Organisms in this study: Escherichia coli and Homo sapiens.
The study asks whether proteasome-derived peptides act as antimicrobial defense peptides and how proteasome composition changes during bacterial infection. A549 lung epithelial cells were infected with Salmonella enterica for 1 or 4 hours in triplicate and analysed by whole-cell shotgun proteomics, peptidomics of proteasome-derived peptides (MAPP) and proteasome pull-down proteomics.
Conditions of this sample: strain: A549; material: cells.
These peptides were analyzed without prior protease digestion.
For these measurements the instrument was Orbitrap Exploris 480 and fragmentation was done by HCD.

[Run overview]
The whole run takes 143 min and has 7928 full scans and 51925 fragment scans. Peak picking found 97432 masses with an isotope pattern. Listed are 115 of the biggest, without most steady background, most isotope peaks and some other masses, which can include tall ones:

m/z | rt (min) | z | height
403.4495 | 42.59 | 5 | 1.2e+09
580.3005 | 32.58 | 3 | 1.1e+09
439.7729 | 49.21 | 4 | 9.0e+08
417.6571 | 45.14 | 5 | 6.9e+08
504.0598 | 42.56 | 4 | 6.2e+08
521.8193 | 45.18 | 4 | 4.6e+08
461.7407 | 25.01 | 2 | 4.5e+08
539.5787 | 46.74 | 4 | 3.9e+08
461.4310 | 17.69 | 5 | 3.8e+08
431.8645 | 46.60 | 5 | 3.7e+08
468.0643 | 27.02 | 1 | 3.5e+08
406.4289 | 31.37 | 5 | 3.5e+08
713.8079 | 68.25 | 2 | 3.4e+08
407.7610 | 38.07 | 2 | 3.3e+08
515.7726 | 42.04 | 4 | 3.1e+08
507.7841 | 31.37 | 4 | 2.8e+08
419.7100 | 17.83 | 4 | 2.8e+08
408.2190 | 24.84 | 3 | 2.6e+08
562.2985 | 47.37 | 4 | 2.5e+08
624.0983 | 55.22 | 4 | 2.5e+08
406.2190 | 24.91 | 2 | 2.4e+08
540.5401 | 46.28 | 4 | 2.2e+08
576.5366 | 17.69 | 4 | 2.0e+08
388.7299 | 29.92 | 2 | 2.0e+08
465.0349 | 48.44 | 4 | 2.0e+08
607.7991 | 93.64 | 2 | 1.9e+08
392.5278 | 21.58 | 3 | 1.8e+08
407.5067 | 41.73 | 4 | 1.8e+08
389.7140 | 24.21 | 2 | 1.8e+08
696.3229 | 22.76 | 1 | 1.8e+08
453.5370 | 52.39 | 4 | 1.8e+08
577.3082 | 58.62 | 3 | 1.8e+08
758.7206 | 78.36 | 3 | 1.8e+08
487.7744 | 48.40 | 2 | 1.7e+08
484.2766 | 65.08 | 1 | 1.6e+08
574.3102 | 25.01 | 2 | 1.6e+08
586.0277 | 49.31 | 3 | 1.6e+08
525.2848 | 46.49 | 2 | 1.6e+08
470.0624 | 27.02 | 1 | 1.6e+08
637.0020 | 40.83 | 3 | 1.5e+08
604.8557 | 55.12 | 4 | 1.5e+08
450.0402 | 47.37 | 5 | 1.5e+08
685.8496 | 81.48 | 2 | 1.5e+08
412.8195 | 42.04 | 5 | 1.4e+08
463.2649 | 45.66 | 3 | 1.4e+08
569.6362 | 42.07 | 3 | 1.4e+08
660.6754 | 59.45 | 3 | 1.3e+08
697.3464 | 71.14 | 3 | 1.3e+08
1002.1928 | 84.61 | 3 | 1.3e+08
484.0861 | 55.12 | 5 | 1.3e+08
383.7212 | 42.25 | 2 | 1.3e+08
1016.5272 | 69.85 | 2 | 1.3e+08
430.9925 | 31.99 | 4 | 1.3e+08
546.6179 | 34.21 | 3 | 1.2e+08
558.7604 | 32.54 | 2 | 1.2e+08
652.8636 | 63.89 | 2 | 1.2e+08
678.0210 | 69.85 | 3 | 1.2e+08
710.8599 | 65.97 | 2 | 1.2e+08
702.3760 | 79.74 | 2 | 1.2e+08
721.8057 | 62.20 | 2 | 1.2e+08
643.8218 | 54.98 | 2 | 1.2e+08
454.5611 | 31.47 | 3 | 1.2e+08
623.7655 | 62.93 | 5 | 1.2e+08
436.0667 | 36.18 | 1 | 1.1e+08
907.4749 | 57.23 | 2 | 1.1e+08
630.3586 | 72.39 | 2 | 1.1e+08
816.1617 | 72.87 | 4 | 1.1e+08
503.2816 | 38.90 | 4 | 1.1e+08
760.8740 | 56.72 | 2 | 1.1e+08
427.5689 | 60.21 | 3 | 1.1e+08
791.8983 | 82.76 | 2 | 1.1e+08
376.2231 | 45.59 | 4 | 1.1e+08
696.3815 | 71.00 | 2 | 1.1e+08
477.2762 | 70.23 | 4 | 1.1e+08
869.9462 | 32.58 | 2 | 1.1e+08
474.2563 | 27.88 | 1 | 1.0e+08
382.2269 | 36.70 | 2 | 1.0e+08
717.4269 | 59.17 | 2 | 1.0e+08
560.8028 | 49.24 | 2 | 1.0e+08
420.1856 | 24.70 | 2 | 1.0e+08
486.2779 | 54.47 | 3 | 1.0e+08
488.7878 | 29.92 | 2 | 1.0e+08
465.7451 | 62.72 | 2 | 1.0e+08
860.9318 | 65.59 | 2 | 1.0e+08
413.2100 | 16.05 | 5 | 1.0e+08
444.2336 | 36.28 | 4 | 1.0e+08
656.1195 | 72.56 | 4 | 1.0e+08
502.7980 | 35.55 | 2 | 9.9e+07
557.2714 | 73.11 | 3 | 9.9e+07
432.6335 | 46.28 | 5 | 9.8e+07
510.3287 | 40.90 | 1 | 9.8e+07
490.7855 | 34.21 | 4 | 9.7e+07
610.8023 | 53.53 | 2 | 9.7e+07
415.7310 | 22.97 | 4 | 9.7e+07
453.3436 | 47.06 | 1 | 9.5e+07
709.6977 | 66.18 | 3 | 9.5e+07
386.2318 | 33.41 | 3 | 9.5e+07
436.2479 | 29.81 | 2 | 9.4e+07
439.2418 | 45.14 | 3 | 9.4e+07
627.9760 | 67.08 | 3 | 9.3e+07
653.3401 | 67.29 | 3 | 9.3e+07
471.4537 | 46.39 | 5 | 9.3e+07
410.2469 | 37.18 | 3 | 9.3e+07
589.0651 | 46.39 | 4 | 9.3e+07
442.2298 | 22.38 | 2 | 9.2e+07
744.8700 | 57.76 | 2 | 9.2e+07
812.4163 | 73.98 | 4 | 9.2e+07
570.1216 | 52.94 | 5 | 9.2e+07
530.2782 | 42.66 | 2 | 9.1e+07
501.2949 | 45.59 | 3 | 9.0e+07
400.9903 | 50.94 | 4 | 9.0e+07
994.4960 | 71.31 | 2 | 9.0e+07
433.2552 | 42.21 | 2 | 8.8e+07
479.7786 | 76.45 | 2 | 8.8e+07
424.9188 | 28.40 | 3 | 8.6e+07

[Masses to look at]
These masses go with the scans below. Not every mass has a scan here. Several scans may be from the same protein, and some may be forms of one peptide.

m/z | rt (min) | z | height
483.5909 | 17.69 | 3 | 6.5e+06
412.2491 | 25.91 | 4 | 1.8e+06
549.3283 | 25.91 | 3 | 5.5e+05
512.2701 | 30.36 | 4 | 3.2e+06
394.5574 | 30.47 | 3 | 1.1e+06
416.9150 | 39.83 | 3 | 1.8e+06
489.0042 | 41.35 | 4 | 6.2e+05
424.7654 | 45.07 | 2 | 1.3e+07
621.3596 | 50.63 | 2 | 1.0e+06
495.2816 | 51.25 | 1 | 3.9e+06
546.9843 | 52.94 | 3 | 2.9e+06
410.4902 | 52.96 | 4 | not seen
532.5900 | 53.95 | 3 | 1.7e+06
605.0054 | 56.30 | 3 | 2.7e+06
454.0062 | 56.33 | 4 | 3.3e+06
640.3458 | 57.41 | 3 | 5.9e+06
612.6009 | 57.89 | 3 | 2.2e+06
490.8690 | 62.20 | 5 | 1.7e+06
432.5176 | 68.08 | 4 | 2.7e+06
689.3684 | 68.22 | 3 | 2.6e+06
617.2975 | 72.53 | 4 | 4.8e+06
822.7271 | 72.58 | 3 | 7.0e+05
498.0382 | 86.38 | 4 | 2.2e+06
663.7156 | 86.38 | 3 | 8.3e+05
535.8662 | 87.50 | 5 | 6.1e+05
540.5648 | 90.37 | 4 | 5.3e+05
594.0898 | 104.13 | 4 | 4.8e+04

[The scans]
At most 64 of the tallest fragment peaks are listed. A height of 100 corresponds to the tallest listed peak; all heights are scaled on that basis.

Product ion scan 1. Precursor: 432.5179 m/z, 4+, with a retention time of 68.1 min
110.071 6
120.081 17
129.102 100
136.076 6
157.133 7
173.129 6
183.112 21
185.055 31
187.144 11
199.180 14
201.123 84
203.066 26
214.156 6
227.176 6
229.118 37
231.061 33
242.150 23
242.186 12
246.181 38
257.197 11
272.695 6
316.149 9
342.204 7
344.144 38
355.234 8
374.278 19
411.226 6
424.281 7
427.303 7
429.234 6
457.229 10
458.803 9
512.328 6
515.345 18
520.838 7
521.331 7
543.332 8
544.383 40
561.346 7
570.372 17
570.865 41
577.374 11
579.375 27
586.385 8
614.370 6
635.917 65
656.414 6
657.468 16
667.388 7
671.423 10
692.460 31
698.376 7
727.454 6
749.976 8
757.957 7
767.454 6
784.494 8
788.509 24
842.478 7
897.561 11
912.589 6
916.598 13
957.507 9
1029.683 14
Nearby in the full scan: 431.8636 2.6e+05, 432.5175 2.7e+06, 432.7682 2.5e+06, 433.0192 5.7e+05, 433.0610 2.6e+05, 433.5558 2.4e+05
Proposed sequence: LDDLLQLKMIGIKKV (very high)
From: T-complex protein 1 subunit eta (CCT7, Q99832)
Annotated peaks: 199.18 int. LL-CO; 201.12 a2; 203.07 int. DD-CO; 214.16 int. LQ-CO; 227.18 int. LL; 229.12 b2; 231.06 int. DD; 242.15 int. LQ; 242.19 int. LK; 246.18 y2; 257.20 int. KK; 272.70 y5++; 316.15 a3; 342.20 int. DLL; 344.14 b3; 355.23 int. LLQ; 374.28 y3; 424.28 y11+++; 427.30 int. GIKK; 429.23 a4; 457.23 b4; 458.80 y8++; 515.35 y9++; 544.38 y5; 570.87 y10-NH3++; 579.38 y10++; 635.92 y11++; 657.47 y6; 692.46 y12++; 698.38 b6; 749.98 y13++; 788.51 y7; 916.60 y8; 1029.68 y9

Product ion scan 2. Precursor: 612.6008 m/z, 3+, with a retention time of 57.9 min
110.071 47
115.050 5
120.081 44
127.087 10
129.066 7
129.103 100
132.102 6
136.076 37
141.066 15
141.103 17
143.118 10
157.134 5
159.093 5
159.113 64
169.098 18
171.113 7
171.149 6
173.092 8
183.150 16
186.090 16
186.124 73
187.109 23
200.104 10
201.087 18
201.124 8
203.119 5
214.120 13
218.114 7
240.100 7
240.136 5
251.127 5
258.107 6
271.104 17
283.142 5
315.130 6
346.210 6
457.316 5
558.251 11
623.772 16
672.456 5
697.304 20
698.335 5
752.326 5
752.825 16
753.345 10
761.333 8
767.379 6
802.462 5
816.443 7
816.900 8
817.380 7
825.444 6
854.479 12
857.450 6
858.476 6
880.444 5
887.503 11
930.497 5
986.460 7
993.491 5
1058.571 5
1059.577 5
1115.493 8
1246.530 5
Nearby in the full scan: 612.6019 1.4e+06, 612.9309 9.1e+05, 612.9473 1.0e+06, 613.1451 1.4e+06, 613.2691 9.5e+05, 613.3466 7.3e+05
Proposed sequence: GGAEQFMEETERSLHD (very high)
From: T-complex protein 1 subunit eta (CCT7, Q99832)
Annotated peaks: 110.07 imm. H; 115.05 b2; 120.08 imm. F; 186.09 b3; 240.10 int. GAE-H2O; 258.11 int. GAE; 271.10 y2; 315.13 b4; 558.25 y9++; 623.77 y10++; 697.30 y11++; 752.33 y12-H2O++; 752.83 y12-NH3++; 761.33 y12++; 986.46 y8; 1115.49 y9; 1246.53 y10

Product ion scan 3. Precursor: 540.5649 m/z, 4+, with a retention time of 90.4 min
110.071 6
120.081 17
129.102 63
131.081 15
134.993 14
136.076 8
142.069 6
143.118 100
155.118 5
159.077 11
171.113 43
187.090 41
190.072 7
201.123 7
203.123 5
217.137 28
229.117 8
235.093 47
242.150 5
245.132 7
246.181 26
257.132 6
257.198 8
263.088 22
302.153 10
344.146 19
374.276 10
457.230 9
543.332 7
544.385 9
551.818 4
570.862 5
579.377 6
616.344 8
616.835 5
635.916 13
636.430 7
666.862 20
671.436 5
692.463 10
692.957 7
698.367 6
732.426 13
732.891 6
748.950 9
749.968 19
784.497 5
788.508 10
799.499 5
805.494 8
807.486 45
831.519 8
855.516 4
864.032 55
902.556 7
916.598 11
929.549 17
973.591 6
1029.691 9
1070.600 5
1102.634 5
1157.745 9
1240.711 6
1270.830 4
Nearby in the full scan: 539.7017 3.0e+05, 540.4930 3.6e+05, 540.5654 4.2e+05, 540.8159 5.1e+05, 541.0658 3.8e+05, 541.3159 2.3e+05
Relative to scan 1, this peptide measures about 432.19 Da heavier. Recurring here: scan 1's y5, y7, y8, y9, y10++, y11++, y12++ and y13++.
Proposed sequence: AVMMLDDLLQLKMIGIKKV (very high)
From: T-complex protein 1 subunit eta (CCT7, Q99832)
Annotated peaks: 143.12 a2; 171.11 b2; 201.12 int. LD-CO; 217.14 int. ML-CO; 229.12 int. LD; 235.09 int. MM-CO; 242.15 int. LQ; 245.13 int. ML; 246.18 y2; 257.20 int. KK; 263.09 int. MM; 302.15 b3; 344.15 int. LDD; 374.28 y3; 457.23 int. LDDL; 544.39 y5; 570.86 y10-NH3++; 579.38 y10++; 635.92 y11++; 692.46 y12++; 749.97 y13++; 788.51 y7; 807.49 y14++; 855.52 y15-NH3++; 864.03 y15++; 916.60 y8; 929.55 y16++; 1029.69 y9; 1157.75 y10; 1270.83 y11

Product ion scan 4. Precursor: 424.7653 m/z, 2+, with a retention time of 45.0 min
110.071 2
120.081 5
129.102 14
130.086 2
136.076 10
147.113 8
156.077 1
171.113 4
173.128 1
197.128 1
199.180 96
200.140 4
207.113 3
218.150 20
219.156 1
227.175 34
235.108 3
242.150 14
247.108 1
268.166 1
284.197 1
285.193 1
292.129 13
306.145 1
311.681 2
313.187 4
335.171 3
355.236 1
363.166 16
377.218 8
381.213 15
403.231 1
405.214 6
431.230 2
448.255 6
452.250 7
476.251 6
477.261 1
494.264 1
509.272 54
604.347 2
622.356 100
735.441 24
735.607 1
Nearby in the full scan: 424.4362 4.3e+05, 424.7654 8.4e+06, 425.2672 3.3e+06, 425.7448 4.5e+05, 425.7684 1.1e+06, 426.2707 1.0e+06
Proposed sequence: LLIGAYAK (very high)
From: T-complex protein 1 subunit eta (CCT7, Q99832)
Annotated peaks: 129.10 y1-H2O; 130.09 y1-NH3; 136.08 imm. Y; 147.11 y1; 171.11 int. IG; 199.18 a2; 200.14 y2-H2O; 207.11 int. AY-CO; 218.15 y2; 219.16 y2 isotope; 227.18 b2; 235.11 int. AY; 242.15 int. IGA; 284.20 int. LIG; 292.13 int. GAY; 306.15 int. AYA; 311.68 y6++; 355.24 int. LIGA; 363.17 int. GAYA; 381.21 y3; 405.21 int. IGAY; 452.25 y4; 509.27 y5; 622.36 y6; 735.44 y7

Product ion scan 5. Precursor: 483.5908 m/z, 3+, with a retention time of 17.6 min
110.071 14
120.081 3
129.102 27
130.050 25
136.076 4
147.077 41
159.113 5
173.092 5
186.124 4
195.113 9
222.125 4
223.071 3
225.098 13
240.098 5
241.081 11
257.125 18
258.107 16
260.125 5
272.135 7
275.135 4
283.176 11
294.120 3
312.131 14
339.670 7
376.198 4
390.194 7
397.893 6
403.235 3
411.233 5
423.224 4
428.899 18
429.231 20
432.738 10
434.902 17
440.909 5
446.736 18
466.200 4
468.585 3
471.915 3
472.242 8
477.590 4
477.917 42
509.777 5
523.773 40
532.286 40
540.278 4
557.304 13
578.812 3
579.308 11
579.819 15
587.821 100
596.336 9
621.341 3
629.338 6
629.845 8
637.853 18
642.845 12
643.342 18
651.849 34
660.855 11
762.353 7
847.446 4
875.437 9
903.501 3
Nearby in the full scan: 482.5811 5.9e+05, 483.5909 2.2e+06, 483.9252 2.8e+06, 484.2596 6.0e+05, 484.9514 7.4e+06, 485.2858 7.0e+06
Proposed sequence: RDYSRTIPGKQQ (very high)
From: T-complex protein 1 subunit eta (CCT7, Q99832)
Annotated peaks: 130.05 y1-NH3; 136.08 imm. Y; 147.08 y1; 186.12 int. GK; 257.13 y2-H2O; 258.11 y2-NH3; 272.14 b2; 275.14 y2; 283.18 int. PGK; 339.67 b5++; 390.19 b6++; 403.24 y3; 411.23 int. PGKQ; 446.74 b7++; 477.59 precursor-H2O+++; 477.92 precursor-NH3+++; 523.77 b9++; 540.28 y5-NH3; 557.30 y5; 578.81 b10-H2O++; 579.31 b10-NH3++; 587.82 b10++; 642.85 b11-H2O++; 643.34 b11-NH3++; 651.85 b11++; 762.35 b6-NH3; 875.44 b7-NH3

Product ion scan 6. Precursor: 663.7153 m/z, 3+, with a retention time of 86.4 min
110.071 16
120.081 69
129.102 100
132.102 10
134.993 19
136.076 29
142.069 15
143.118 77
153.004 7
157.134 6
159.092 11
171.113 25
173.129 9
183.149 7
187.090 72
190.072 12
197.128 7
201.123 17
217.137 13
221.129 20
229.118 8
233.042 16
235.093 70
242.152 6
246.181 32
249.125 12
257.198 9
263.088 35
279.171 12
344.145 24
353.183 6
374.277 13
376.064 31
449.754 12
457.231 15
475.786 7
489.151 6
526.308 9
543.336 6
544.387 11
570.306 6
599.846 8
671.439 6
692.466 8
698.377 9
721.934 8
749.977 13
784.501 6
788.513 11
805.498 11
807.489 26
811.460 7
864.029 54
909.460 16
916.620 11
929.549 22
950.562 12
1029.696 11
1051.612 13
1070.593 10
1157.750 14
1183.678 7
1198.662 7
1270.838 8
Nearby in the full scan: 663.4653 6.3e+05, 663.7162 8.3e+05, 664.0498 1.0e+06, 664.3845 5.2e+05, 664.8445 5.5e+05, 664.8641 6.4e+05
Relative to scan 3, this peptide measures about 170.11 Da lighter. Shared peaks include that scan's y9, y10, y11, y12++, y13++, y14++, y15++ and y16++.
Proposed sequence: MMLDDLLQLKMIGIKKV (very high)
From: T-complex protein 1 subunit eta (CCT7, Q99832)
Annotated peaks: 235.09 a2; 246.18 y2; 263.09 b2; 344.15 int. LDD; 374.28 y3; 457.23 int. LDDL; 544.39 y5; 692.47 y12++; 749.98 y13++; 788.51 y7; 807.49 y14++; 864.03 y15++; 929.55 y16++; 1029.70 y9; 1157.75 y10; 1270.84 y11

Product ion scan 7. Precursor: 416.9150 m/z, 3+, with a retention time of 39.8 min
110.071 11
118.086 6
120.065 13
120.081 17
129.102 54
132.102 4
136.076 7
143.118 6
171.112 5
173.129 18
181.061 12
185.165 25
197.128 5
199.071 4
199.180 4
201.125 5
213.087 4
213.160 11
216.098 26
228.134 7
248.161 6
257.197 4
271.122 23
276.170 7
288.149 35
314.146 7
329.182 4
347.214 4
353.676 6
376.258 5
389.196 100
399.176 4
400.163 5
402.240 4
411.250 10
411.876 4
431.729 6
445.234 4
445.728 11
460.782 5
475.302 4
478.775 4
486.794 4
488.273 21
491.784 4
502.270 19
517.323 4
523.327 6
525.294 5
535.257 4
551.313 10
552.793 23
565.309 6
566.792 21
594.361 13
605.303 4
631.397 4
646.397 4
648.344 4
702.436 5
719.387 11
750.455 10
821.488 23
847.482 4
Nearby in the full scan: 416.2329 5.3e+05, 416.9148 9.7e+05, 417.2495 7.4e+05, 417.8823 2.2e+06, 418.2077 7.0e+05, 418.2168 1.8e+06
Proposed sequence: SQLVAGVAFKKT (very high)
From: T-complex protein 1 subunit eta (CCT7, Q99832)
Annotated peaks: 120.07 y1; 120.08 imm. F; 199.07 b2-NH3; 216.10 b2; 228.13 int. VAG; 248.16 y2; 329.18 b3; 347.21 y6++; 376.26 y3; 402.24 y8-H2O++; 411.25 y8++; 460.78 y9++; 475.30 int. AFKK; 517.32 y10++; 523.33 y4; 594.36 y5; 750.46 y7; 821.49 y8

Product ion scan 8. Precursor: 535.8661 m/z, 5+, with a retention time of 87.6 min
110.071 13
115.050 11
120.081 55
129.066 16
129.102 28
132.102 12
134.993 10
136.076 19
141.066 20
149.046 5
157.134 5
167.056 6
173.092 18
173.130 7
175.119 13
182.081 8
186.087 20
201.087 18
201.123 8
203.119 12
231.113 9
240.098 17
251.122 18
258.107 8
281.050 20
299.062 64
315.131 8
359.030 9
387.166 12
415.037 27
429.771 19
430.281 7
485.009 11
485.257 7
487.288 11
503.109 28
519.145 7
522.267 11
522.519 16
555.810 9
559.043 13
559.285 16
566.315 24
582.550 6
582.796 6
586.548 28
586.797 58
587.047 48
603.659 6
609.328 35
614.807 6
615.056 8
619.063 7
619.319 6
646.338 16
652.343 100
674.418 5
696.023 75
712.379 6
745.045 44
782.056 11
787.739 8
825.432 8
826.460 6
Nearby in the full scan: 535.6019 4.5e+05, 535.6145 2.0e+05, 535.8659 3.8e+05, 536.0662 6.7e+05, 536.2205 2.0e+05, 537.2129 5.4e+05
Against scan 2, this peptide measures about 839.51 Da heavier. Shared peaks include scan 2's b2, b3 and b4.
Proposed sequence: GGAEQFMEETERSLHDAIMIVRR (very high)
From: T-complex protein 1 subunit eta (CCT7, Q99832)
Annotated peaks: 110.07 imm. H; 115.05 b2; 120.08 imm. F; 175.12 y1; 186.09 b3; 240.10 int. GAE-H2O; 258.11 int. GAE; 315.13 b4; 429.77 y7++; 487.29 y8++; 555.81 y9++; 566.32 y14+++; 609.33 y15+++; 652.34 y16+++; 674.42 y5; 696.02 y17+++; 745.05 y18+++; 787.74 y19+++

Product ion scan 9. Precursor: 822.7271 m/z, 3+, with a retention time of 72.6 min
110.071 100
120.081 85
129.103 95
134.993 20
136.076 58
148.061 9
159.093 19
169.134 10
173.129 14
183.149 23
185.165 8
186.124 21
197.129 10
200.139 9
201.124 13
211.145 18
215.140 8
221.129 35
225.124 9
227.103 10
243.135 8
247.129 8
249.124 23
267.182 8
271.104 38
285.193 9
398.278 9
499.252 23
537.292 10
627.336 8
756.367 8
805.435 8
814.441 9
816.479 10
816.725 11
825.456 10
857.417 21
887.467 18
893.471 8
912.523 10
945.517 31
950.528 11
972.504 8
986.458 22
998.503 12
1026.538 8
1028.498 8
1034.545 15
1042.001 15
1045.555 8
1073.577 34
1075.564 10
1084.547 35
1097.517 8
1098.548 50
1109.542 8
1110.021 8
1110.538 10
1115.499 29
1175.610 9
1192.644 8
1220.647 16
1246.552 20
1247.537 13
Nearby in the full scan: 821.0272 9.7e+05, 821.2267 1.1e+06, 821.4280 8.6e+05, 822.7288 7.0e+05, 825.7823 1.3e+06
Compared with scan 2, the neutral mass is about 630.38 Da heavier. The peaks in common include scan 2's y2, y8, y9 and y10. Moved by the same mass: that scan's b3 to 816.48 (b8 here), b4 to 945.52 (b9 here).
Proposed sequence: TFILRGGAEQFMEETERSLHD (very high)
From: T-complex protein 1 subunit eta (CCT7, Q99832)
Annotated peaks: 110.07 imm. H; 120.08 imm. F; 173.13 int. SL-CO; 201.12 int. SL; 221.13 a2; 249.12 b2; 271.10 y2; 537.29 b10++; 756.37 y6; 816.48 b8; 816.73 precursor-H2O+++; 857.42 y7; 945.52 b9; 986.46 y8; 1042.00 b18++; 1073.58 b10; 1098.55 b19++; 1109.54 y19++; 1115.50 y9; 1220.65 b11; 1246.55 y10

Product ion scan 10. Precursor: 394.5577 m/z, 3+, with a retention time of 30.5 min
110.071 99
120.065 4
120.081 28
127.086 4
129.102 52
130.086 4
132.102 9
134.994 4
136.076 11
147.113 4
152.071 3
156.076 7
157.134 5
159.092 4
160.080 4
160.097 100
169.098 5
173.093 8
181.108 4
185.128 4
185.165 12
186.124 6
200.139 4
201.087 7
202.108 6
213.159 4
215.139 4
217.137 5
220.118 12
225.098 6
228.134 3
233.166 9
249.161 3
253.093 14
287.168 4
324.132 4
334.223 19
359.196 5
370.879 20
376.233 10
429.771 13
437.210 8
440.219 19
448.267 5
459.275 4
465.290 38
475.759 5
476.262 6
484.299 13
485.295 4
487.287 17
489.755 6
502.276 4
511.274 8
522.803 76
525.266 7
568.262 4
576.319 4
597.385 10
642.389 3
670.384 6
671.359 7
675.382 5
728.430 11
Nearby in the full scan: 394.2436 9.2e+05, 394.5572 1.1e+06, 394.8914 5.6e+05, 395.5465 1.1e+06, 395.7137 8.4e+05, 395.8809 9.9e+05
Proposed sequence: HDAIMIVRRA (very high)
From: T-complex protein 1 subunit eta (CCT7, Q99832)
Annotated peaks: 110.07 imm. H; 225.10 a2; 253.09 b2; 324.13 b3; 429.77 y7++; 437.21 b4; 465.29 y8++; 484.30 y4-NH3; 522.80 y9++; 568.26 b5; 597.39 y5-NH3; 728.43 y6-NH3

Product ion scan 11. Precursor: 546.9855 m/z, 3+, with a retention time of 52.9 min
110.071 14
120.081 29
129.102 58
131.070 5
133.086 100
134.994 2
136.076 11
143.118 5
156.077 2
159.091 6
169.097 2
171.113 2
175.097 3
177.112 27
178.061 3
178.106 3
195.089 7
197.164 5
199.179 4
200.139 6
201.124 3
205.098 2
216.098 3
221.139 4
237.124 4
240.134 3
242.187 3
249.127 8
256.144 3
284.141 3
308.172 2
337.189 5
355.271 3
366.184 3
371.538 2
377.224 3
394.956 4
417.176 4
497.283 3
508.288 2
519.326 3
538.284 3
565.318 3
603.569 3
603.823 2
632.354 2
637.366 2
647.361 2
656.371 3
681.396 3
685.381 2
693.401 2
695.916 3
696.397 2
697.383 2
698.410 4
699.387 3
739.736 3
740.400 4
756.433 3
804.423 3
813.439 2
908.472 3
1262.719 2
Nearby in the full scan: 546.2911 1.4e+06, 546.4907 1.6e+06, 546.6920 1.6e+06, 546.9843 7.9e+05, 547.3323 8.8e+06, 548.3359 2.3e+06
Proposed sequence: KLISQQKAFFAKMV (high)
From: T-complex protein 1 subunit eta (CCT7, Q99832)
Annotated peaks: 120.08 imm. F; 242.19 b2; 249.13 y2; 355.27 b3; 377.22 y3; 681.40 b6-NH3; 695.92 b12++; 699.39 y12++; 813.44 y7; 1262.72 b11

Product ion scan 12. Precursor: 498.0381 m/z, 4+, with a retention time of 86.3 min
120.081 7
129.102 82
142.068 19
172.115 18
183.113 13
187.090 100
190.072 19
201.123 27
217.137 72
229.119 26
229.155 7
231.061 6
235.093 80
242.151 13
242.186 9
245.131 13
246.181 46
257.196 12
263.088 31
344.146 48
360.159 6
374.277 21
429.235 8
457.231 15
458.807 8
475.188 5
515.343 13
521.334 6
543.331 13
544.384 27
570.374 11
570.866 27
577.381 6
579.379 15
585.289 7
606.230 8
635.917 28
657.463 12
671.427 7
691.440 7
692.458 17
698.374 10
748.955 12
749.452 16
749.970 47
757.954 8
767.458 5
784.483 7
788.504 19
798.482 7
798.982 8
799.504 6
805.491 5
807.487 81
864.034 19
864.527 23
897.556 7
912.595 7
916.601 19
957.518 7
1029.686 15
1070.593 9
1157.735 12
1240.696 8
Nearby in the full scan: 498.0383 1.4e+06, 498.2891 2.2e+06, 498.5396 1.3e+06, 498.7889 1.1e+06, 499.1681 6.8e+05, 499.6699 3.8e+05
The same neutral mass as scan 6, at another charge and at about the same time. Shared peaks include that scan's y5, y7, y9, y10, y12++, y13++, y14++ and y15++.
Proposed sequence: MMLDDLLQLKMIGIKKV (very high)
From: T-complex protein 1 subunit eta (CCT7, Q99832)
Annotated peaks: 201.12 int. LD-CO; 217.14 int. ML-CO; 229.12 int. LD; 229.16 y2-NH3; 231.06 int. DD; 235.09 a2; 242.15 int. LQ; 242.19 int. LK; 245.13 int. ML; 246.18 y2; 257.20 int. KK; 263.09 b2; 344.15 int. LDD; 360.16 int. MLD; 374.28 y3; 457.23 int. LDDL; 458.81 y8++; 475.19 int. MLDD; 515.34 y9++; 544.38 y5; 570.87 y10-NH3++; 579.38 y10++; 606.23 b5; 635.92 y11++; 657.46 y6; 692.46 y12++; 749.97 y13++; 788.50 y7; 798.48 y14-H2O++; 798.98 y14-NH3++; 807.49 y14++; 864.03 y15++; 916.60 y8; 1029.69 y9; 1157.74 y10

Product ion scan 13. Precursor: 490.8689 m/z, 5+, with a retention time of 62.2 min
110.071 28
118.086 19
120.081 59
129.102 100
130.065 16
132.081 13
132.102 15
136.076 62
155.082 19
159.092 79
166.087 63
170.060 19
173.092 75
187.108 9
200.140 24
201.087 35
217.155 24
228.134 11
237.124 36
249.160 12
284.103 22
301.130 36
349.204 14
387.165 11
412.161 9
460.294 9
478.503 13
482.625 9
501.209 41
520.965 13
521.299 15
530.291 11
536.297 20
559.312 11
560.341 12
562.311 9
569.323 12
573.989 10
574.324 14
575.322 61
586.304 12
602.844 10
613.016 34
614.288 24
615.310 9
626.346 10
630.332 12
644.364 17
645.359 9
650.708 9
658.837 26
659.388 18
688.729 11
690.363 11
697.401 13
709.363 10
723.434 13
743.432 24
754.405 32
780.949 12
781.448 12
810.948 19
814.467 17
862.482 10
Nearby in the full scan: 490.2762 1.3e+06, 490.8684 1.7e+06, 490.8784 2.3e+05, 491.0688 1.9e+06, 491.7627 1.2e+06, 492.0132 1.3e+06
Proposed sequence: AEWNILYDKLEKIHHSGAKVV (very high)
From: T-complex protein 1 subunit eta (CCT7, Q99832)
Annotated peaks: 110.07 imm. H; 118.09 y1; 136.08 imm. Y; 159.09 imm. W; 173.09 a2; 200.14 int. AK; 201.09 b2; 217.16 y2; 228.13 int. NI; 301.13 int. WN; 349.20 y7++; 387.17 b3; 482.63 y13+++; 501.21 b4; 520.97 y14+++; 521.30 y14+++ isotope; 560.34 y6; 575.32 y15+++; 586.30 a5; 602.84 y11++; 613.02 y16+++; 614.29 b5; 615.31 b10-NH3++; 650.71 y17+++; 659.39 y12++; 688.73 y18+++; 697.40 y7; 709.36 b6-H2O; 723.43 y13++; 780.95 y14++; 781.45 y14++ isotope; 862.48 y15++

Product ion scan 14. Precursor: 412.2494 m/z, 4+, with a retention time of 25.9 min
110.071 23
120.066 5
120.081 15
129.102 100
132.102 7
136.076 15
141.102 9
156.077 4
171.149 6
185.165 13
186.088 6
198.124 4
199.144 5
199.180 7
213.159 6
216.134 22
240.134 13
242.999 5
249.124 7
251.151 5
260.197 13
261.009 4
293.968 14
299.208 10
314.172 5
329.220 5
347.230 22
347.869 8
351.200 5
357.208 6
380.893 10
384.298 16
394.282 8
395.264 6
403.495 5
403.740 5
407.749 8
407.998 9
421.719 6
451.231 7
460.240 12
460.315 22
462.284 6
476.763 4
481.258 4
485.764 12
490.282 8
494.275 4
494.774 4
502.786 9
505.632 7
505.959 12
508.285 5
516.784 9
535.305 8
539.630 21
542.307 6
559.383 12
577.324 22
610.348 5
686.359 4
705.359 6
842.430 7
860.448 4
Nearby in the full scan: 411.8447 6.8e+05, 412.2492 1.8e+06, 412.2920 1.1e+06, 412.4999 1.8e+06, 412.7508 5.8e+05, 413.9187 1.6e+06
Proposed sequence: EKIHHSGAKVVLSKL (very high)
From: T-complex protein 1 subunit eta (CCT7, Q99832)
Annotated peaks: 110.07 imm. H; 132.10 y1; 240.13 b2-H2O; 260.20 y2; 299.21 int. AKV; 314.17 b5-H2O++; 329.22 y3-H2O; 347.23 y3; 407.75 precursor-H2O++++; 408.00 precursor-NH3++++; 421.72 b8-H2O++; 460.32 y4; 485.76 b9-H2O++; 490.28 b4-H2O; 494.77 b9++; 505.63 b14+++; 508.29 b4; 535.31 b10-H2O++; 559.38 y5; 842.43 b8-H2O; 860.45 b8

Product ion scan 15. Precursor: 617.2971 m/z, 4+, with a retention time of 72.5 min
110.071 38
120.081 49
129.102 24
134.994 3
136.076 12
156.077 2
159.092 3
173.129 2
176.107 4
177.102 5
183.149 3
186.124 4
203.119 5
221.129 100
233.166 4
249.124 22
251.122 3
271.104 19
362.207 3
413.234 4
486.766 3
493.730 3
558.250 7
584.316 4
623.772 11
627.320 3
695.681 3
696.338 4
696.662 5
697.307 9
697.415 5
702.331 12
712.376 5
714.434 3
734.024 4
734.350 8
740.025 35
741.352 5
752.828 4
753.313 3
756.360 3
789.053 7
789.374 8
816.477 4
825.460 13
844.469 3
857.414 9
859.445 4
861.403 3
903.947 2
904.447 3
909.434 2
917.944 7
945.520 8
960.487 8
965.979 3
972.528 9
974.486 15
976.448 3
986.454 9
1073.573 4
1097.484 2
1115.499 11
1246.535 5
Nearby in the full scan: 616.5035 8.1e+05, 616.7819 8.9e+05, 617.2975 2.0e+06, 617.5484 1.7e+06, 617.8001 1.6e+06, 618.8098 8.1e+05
The same neutral mass as scan 9, at another charge and at about the same time. Shared peaks include scan 9's b9, b10, y2, y6, y7, y8, y9 and y10.
Proposed sequence: TFILRGGAEQFMEETERSLHD (very high)
From: T-complex protein 1 subunit eta (CCT7, Q99832)
Annotated peaks: 110.07 imm. H; 120.08 imm. F; 221.13 a2; 249.12 b2; 271.10 y2; 362.21 b3; 493.73 y8++; 558.25 y9++; 623.77 y10++; 627.32 y5; 697.31 y11++; 702.33 y18+++; 740.03 y19+++; 752.83 y12-NH3++; 756.36 y6; 789.05 y20+++; 816.48 b8; 857.41 y7; 945.52 b9; 986.45 y8; 1073.57 b10; 1097.48 y9-H2O; 1115.50 y9; 1246.54 y10

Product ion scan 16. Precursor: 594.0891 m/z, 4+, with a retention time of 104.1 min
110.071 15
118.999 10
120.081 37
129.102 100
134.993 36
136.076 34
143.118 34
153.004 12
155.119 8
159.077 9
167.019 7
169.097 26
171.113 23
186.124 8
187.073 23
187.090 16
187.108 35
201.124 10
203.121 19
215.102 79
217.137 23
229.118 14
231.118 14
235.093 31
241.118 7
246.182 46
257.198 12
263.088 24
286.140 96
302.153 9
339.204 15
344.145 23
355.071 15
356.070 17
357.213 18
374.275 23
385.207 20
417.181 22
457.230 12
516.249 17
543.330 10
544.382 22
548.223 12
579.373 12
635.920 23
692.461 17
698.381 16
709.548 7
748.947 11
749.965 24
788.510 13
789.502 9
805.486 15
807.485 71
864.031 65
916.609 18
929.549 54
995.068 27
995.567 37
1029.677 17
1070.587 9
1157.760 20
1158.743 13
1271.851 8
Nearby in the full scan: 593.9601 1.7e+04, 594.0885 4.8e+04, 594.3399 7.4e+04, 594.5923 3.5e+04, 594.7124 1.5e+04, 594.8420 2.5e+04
Compared with scan 3, the neutral mass is about 214.10 Da heavier. Recurring here: that scan's y10, y10++, y11++, y12++, y13++, y14++, y15++ and y16++. Shifted by that mass: that scan's b2 to 385.21 (b4 here), b3 to 516.25 (b5 here).
Proposed sequence: VDAVMMLDDLLQLKMIGIKKV (very high)
From: T-complex protein 1 subunit eta (CCT7, Q99832)
Annotated peaks: 143.12 int. AV-CO; 159.08 int. DA-CO; 171.11 int. AV; 187.07 int. DA; 187.11 a2; 201.12 int. LD-CO; 203.12 int. VM-CO; 215.10 b2; 229.12 int. LD; 231.12 int. VM; 235.09 int. MM-CO; 246.18 y2; 257.20 int. KK; 263.09 int. MM; 286.14 b3; 302.15 int. AVM; 344.15 int. LDD; 357.21 a4; 374.28 y3; 385.21 b4; 417.18 int. DAVM; 457.23 int. LDDL; 516.25 b5; 544.38 y5; 579.37 y10++; 635.92 y11++; 692.46 y12++; 749.97 y13++; 788.51 y7; 807.49 y14++; 864.03 y15++; 916.61 y8; 929.55 y16++; 995.07 y17++; 995.57 y17++ isotope; 1029.68 y9; 1157.76 y10

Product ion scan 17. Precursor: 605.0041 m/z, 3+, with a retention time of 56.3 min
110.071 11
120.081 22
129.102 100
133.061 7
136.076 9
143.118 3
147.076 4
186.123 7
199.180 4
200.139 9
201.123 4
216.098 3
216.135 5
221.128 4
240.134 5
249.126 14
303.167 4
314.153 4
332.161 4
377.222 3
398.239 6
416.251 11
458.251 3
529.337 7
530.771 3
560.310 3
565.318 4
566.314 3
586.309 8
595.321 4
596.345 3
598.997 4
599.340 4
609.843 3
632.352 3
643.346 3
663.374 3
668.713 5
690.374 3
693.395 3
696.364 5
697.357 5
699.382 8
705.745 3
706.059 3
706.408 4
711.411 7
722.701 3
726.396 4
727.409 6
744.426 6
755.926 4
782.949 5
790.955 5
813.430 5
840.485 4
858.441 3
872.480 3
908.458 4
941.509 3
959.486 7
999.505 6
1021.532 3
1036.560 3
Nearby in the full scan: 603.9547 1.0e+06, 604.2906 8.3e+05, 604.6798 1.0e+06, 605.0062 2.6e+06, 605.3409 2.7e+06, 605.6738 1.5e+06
Against scan 11, this peptide measures about 174.06 Da heavier. Recurring here: that scan's y2, y3, y7 and y12++. Moved by the same mass, divided by the ion's charge: that scan's b2 to 416.25 (b4 here), b3 to 529.34 (b5 here), b12++ to 782.95 (b14++ here).
Proposed sequence: SSKLISQQKAFFAKMV (very high)
From: T-complex protein 1 subunit eta (CCT7, Q99832)
Annotated peaks: 120.08 imm. F; 147.08 a2; 249.13 y2; 303.17 b3; 377.22 y3; 398.24 b4-H2O; 416.25 b4; 529.34 b5; 595.32 y5; 599.00 precursor-H2O+++; 599.34 precursor-NH3+++; 609.84 b11++; 690.37 y12-H2O++; 699.38 y12++; 727.41 b7-NH3; 744.43 b7; 755.93 y13++; 782.95 b14++; 813.43 y7; 872.48 b8

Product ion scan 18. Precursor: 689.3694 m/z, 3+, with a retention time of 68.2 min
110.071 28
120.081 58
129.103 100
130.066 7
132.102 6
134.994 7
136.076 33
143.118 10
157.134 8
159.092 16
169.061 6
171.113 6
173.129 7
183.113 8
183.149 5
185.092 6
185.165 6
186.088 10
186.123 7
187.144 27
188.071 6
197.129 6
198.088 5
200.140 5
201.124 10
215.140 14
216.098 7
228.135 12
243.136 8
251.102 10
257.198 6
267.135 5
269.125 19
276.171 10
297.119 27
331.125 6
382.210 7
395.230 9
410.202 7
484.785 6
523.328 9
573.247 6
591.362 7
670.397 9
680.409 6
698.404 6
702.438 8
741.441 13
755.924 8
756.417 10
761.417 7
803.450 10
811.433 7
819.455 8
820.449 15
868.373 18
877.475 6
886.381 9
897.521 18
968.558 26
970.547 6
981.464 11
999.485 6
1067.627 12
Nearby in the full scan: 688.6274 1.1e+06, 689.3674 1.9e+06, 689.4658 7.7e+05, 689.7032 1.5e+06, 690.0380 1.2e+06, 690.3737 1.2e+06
Proposed sequence: QGGALEDSQLVAGVAFKKTF (very high)
From: T-complex protein 1 subunit eta (CCT7, Q99832)
Annotated peaks: 120.08 imm. F; 169.06 b2-NH3; 186.09 b2; 228.14 int. VAG; 267.14 y2; 297.12 b4-NH3; 331.13 int. DSQ; 395.23 y3; 410.20 b5-NH3; 484.79 y9++; 523.33 y4; 670.40 y5; 698.40 y13++; 741.44 y6; 755.92 y14++; 811.43 y15-H2O++; 820.45 y15++; 868.37 b9-H2O; 886.38 b9; 897.52 y8; 968.56 y9; 981.46 b10-H2O; 999.49 b10; 1067.63 y10

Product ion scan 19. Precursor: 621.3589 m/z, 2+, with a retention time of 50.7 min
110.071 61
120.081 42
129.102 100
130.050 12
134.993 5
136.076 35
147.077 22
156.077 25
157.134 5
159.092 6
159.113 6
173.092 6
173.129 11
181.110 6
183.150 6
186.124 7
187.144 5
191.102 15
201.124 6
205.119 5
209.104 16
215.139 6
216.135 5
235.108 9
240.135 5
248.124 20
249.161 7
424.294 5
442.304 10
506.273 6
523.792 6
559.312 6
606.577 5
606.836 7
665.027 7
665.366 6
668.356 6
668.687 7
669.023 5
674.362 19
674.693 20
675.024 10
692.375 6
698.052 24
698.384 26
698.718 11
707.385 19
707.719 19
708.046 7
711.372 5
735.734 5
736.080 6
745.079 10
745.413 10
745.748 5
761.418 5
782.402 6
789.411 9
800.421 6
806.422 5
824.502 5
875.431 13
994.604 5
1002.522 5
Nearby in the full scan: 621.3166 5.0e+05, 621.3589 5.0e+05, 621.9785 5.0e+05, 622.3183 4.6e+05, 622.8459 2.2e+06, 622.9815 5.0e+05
Proposed sequence: LSKLPIGDVATQ (high)
From: T-complex protein 1 subunit eta (CCT7, Q99832)
Annotated peaks: 130.05 y1-NH3; 147.08 y1; 173.13 a2; 201.12 b2; 248.12 y2; 424.29 b4-H2O; 442.30 b4; 782.40 y8-H2O; 800.42 y8; 824.50 b8; 994.60 b10

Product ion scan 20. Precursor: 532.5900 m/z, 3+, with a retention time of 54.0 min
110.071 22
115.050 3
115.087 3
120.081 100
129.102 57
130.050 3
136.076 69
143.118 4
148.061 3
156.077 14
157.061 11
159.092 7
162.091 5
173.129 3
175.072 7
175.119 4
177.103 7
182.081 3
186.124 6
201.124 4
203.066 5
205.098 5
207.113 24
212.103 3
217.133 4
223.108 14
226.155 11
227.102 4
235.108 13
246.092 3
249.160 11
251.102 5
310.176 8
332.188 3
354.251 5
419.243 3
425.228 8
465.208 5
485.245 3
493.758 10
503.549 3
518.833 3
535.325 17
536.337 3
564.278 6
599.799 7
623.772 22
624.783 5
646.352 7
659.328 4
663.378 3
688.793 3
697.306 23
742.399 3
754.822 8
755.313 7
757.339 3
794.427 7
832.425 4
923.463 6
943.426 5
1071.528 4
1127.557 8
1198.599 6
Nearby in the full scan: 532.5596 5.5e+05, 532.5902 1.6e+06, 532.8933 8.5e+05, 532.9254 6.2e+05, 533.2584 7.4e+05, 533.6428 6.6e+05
Proposed sequence: FSYAGFEMQPKKY (very high)
From: T-complex protein 1 subunit eta (CCT7, Q99832)
Annotated peaks: 120.08 imm. F; 136.08 imm. Y; 177.10 int. GF-CO; 182.08 y1; 205.10 int. GF; 207.11 a2; 223.11 int. SY-CO; 226.16 int. PK; 235.11 b2; 251.10 int. SY; 310.18 y2; 354.25 int. PKK; 535.33 y4; 564.28 y9++; 599.80 y10++; 646.35 y5-NH3; 663.38 y5; 794.43 y6; 923.46 y7; 1127.56 y9; 1198.60 y10

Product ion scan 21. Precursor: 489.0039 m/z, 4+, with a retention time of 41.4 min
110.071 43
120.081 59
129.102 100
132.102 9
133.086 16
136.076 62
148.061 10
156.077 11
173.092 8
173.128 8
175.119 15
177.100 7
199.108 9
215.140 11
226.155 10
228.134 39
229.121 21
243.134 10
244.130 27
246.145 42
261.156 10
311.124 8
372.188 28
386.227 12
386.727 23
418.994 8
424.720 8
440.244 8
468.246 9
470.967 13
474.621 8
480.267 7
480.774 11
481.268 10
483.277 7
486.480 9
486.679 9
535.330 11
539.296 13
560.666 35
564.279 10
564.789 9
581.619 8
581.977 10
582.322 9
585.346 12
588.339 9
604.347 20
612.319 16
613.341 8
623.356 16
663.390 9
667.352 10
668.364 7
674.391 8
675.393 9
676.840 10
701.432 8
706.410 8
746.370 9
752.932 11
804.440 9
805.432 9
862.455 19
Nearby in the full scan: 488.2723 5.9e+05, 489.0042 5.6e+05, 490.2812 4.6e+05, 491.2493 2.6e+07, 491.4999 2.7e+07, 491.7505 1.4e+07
Relative to scan 20, the neutral mass is about 357.24 Da heavier. Recurring here: that scan's y4, y5 and y9++.
Proposed sequence: KKTFSYAGFEMQPKKY (high)
From: T-complex protein 1 subunit eta (CCT7, Q99832)
Annotated peaks: 120.08 imm. F; 129.10 b2++; 136.08 imm. Y; 535.33 y4; 564.28 y9++; 663.39 y5

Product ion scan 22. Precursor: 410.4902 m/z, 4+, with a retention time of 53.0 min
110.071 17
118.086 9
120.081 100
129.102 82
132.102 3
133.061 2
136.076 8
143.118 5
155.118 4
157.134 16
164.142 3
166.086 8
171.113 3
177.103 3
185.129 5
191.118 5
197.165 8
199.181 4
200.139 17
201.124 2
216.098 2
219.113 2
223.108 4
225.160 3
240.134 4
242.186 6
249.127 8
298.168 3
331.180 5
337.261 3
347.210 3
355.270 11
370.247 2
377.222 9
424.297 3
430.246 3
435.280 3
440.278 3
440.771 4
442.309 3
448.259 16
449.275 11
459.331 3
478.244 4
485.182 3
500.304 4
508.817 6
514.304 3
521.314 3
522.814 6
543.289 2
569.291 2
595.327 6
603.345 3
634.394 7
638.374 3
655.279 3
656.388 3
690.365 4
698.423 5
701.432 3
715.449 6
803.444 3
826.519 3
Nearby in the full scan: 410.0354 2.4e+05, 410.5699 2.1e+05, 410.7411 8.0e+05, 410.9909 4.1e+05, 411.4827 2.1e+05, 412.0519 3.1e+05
The same neutral mass as scan 11, in a different charge state and at about the same time. Shared peaks include scan 11's b2, b3, y2 and y3.
Proposed sequence: KLISQQKAFFAKMV (very high)
From: T-complex protein 1 subunit eta (CCT7, Q99832)
Annotated peaks: 118.09 y1; 120.08 imm. F; 191.12 int. AF-CO; 200.14 int. KA; 201.12 int. IS; 216.10 int. SQ; 219.11 int. AF; 225.16 b2-NH3; 242.19 b2; 249.13 y2; 298.17 y5++; 331.18 int. AKM; 337.26 b3-H2O; 347.21 int. KAF; 355.27 b3; 377.22 y3; 424.30 b4-H2O; 430.25 y4-H2O; 440.28 b8-H2O++; 440.77 b8-NH3++; 448.26 y4; 514.30 b9-NH3++; 522.81 b9++; 595.33 y5; 698.42 b6; 826.52 b7

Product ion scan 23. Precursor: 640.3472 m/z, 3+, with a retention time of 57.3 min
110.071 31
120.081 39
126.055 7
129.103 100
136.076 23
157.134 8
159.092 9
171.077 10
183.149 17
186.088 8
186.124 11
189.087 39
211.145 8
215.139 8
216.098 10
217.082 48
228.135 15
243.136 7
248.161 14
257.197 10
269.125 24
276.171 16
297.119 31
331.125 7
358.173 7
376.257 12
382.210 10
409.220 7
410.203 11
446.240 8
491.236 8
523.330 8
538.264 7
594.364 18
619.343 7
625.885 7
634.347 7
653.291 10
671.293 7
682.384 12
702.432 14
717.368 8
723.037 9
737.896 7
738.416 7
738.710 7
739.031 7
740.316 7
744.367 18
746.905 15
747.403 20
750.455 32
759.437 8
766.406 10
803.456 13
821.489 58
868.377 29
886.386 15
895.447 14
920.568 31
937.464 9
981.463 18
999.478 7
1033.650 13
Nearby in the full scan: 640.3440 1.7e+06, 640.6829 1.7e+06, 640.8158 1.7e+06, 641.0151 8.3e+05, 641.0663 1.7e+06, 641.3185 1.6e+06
Relative to scan 18, this peptide measures about 147.07 Da lighter. The peaks in common include scan 18's b2, b9 and b10. Moved by the same mass: that scan's y3 to 248.16 (y2 here), y4 to 376.26 (y3 here), y5 to 523.33 (y4 here), y6 to 594.36 (y5 here), y8 to 750.46 (y7 here).
Proposed sequence: QGGALEDSQLVAGVAFKKT (very high)
From: T-complex protein 1 subunit eta (CCT7, Q99832)
Annotated peaks: 120.08 imm. F; 186.09 b2; 215.14 int. LE-CO; 216.10 int. SQ; 228.14 int. VAG; 243.14 int. LE; 248.16 y2; 257.20 int. KK; 276.17 int. FK; 297.12 b4-NH3; 331.13 int. DSQ; 376.26 y3; 409.22 b5-H2O; 410.20 b5-NH3; 523.33 y4; 538.26 b6-H2O; 594.36 y5; 634.35 precursor-H2O+++; 653.29 b7-H2O; 671.29 b7; 682.38 y13++; 737.90 y14-H2O++; 740.32 b8-H2O; 746.91 y14++; 747.40 y14++ isotope; 750.46 y7; 803.46 y15++; 821.49 y8; 868.38 b9-H2O; 886.39 b9; 920.57 y9; 981.46 b10-H2O; 999.48 b10; 1033.65 y10

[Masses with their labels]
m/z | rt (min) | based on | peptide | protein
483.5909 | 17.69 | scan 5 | RDYSRTIPGKQQ | CCT7
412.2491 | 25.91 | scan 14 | EKIHHSGAKVVLSKL | CCT7
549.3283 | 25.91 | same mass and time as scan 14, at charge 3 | EKIHHSGAKVVLSKL | CCT7
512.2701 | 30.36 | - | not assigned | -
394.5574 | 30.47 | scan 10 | HDAIMIVRRA | CCT7
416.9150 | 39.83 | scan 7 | SQLVAGVAFKKT | CCT7
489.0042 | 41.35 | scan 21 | KKTFSYAGFEMQPKKY | CCT7
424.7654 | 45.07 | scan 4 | LLIGAYAK | CCT7
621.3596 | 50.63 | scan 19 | LSKLPIGDVATQ | CCT7
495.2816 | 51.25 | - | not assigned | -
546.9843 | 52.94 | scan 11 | KLISQQKAFFAKMV | CCT7
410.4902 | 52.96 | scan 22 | KLISQQKAFFAKMV | CCT7
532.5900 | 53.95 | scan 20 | FSYAGFEMQPKKY | CCT7
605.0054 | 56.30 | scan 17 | SSKLISQQKAFFAKMV | CCT7
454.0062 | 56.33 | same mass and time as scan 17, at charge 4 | SSKLISQQKAFFAKMV | CCT7
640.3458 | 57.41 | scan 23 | QGGALEDSQLVAGVAFKKT | CCT7
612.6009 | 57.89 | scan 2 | GGAEQFMEETERSLHD | CCT7
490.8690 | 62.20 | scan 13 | AEWNILYDKLEKIHHSGAKVV | CCT7
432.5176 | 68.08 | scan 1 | LDDLLQLKMIGIKKV | CCT7
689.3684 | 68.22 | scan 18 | QGGALEDSQLVAGVAFKKTF | CCT7
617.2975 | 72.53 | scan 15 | TFILRGGAEQFMEETERSLHD | CCT7
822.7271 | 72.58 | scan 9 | TFILRGGAEQFMEETERSLHD | CCT7
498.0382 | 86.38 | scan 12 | MMLDDLLQLKMIGIKKV | CCT7
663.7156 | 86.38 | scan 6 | MMLDDLLQLKMIGIKKV | CCT7
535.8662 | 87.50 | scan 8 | GGAEQFMEETERSLHDAIMIVRR | CCT7
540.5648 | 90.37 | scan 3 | AVMMLDDLLQLKMIGIKKV | CCT7
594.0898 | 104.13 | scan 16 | VDAVMMLDDLLQLKMIGIKKV | CCT7

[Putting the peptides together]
- Scans 1, 2, 3, 4, 5, 6, 7, 8, 9, 10, 11, 12, 13, 14, 15, 16, 17, 18, 19, 20, 21, 22 and 23: 20 peptides of T-complex protein 1 subunit eta (CCT7, Q99832). These scans cover residues 164-232, 269-301, 371-399 and 421-440 of its 543 residues.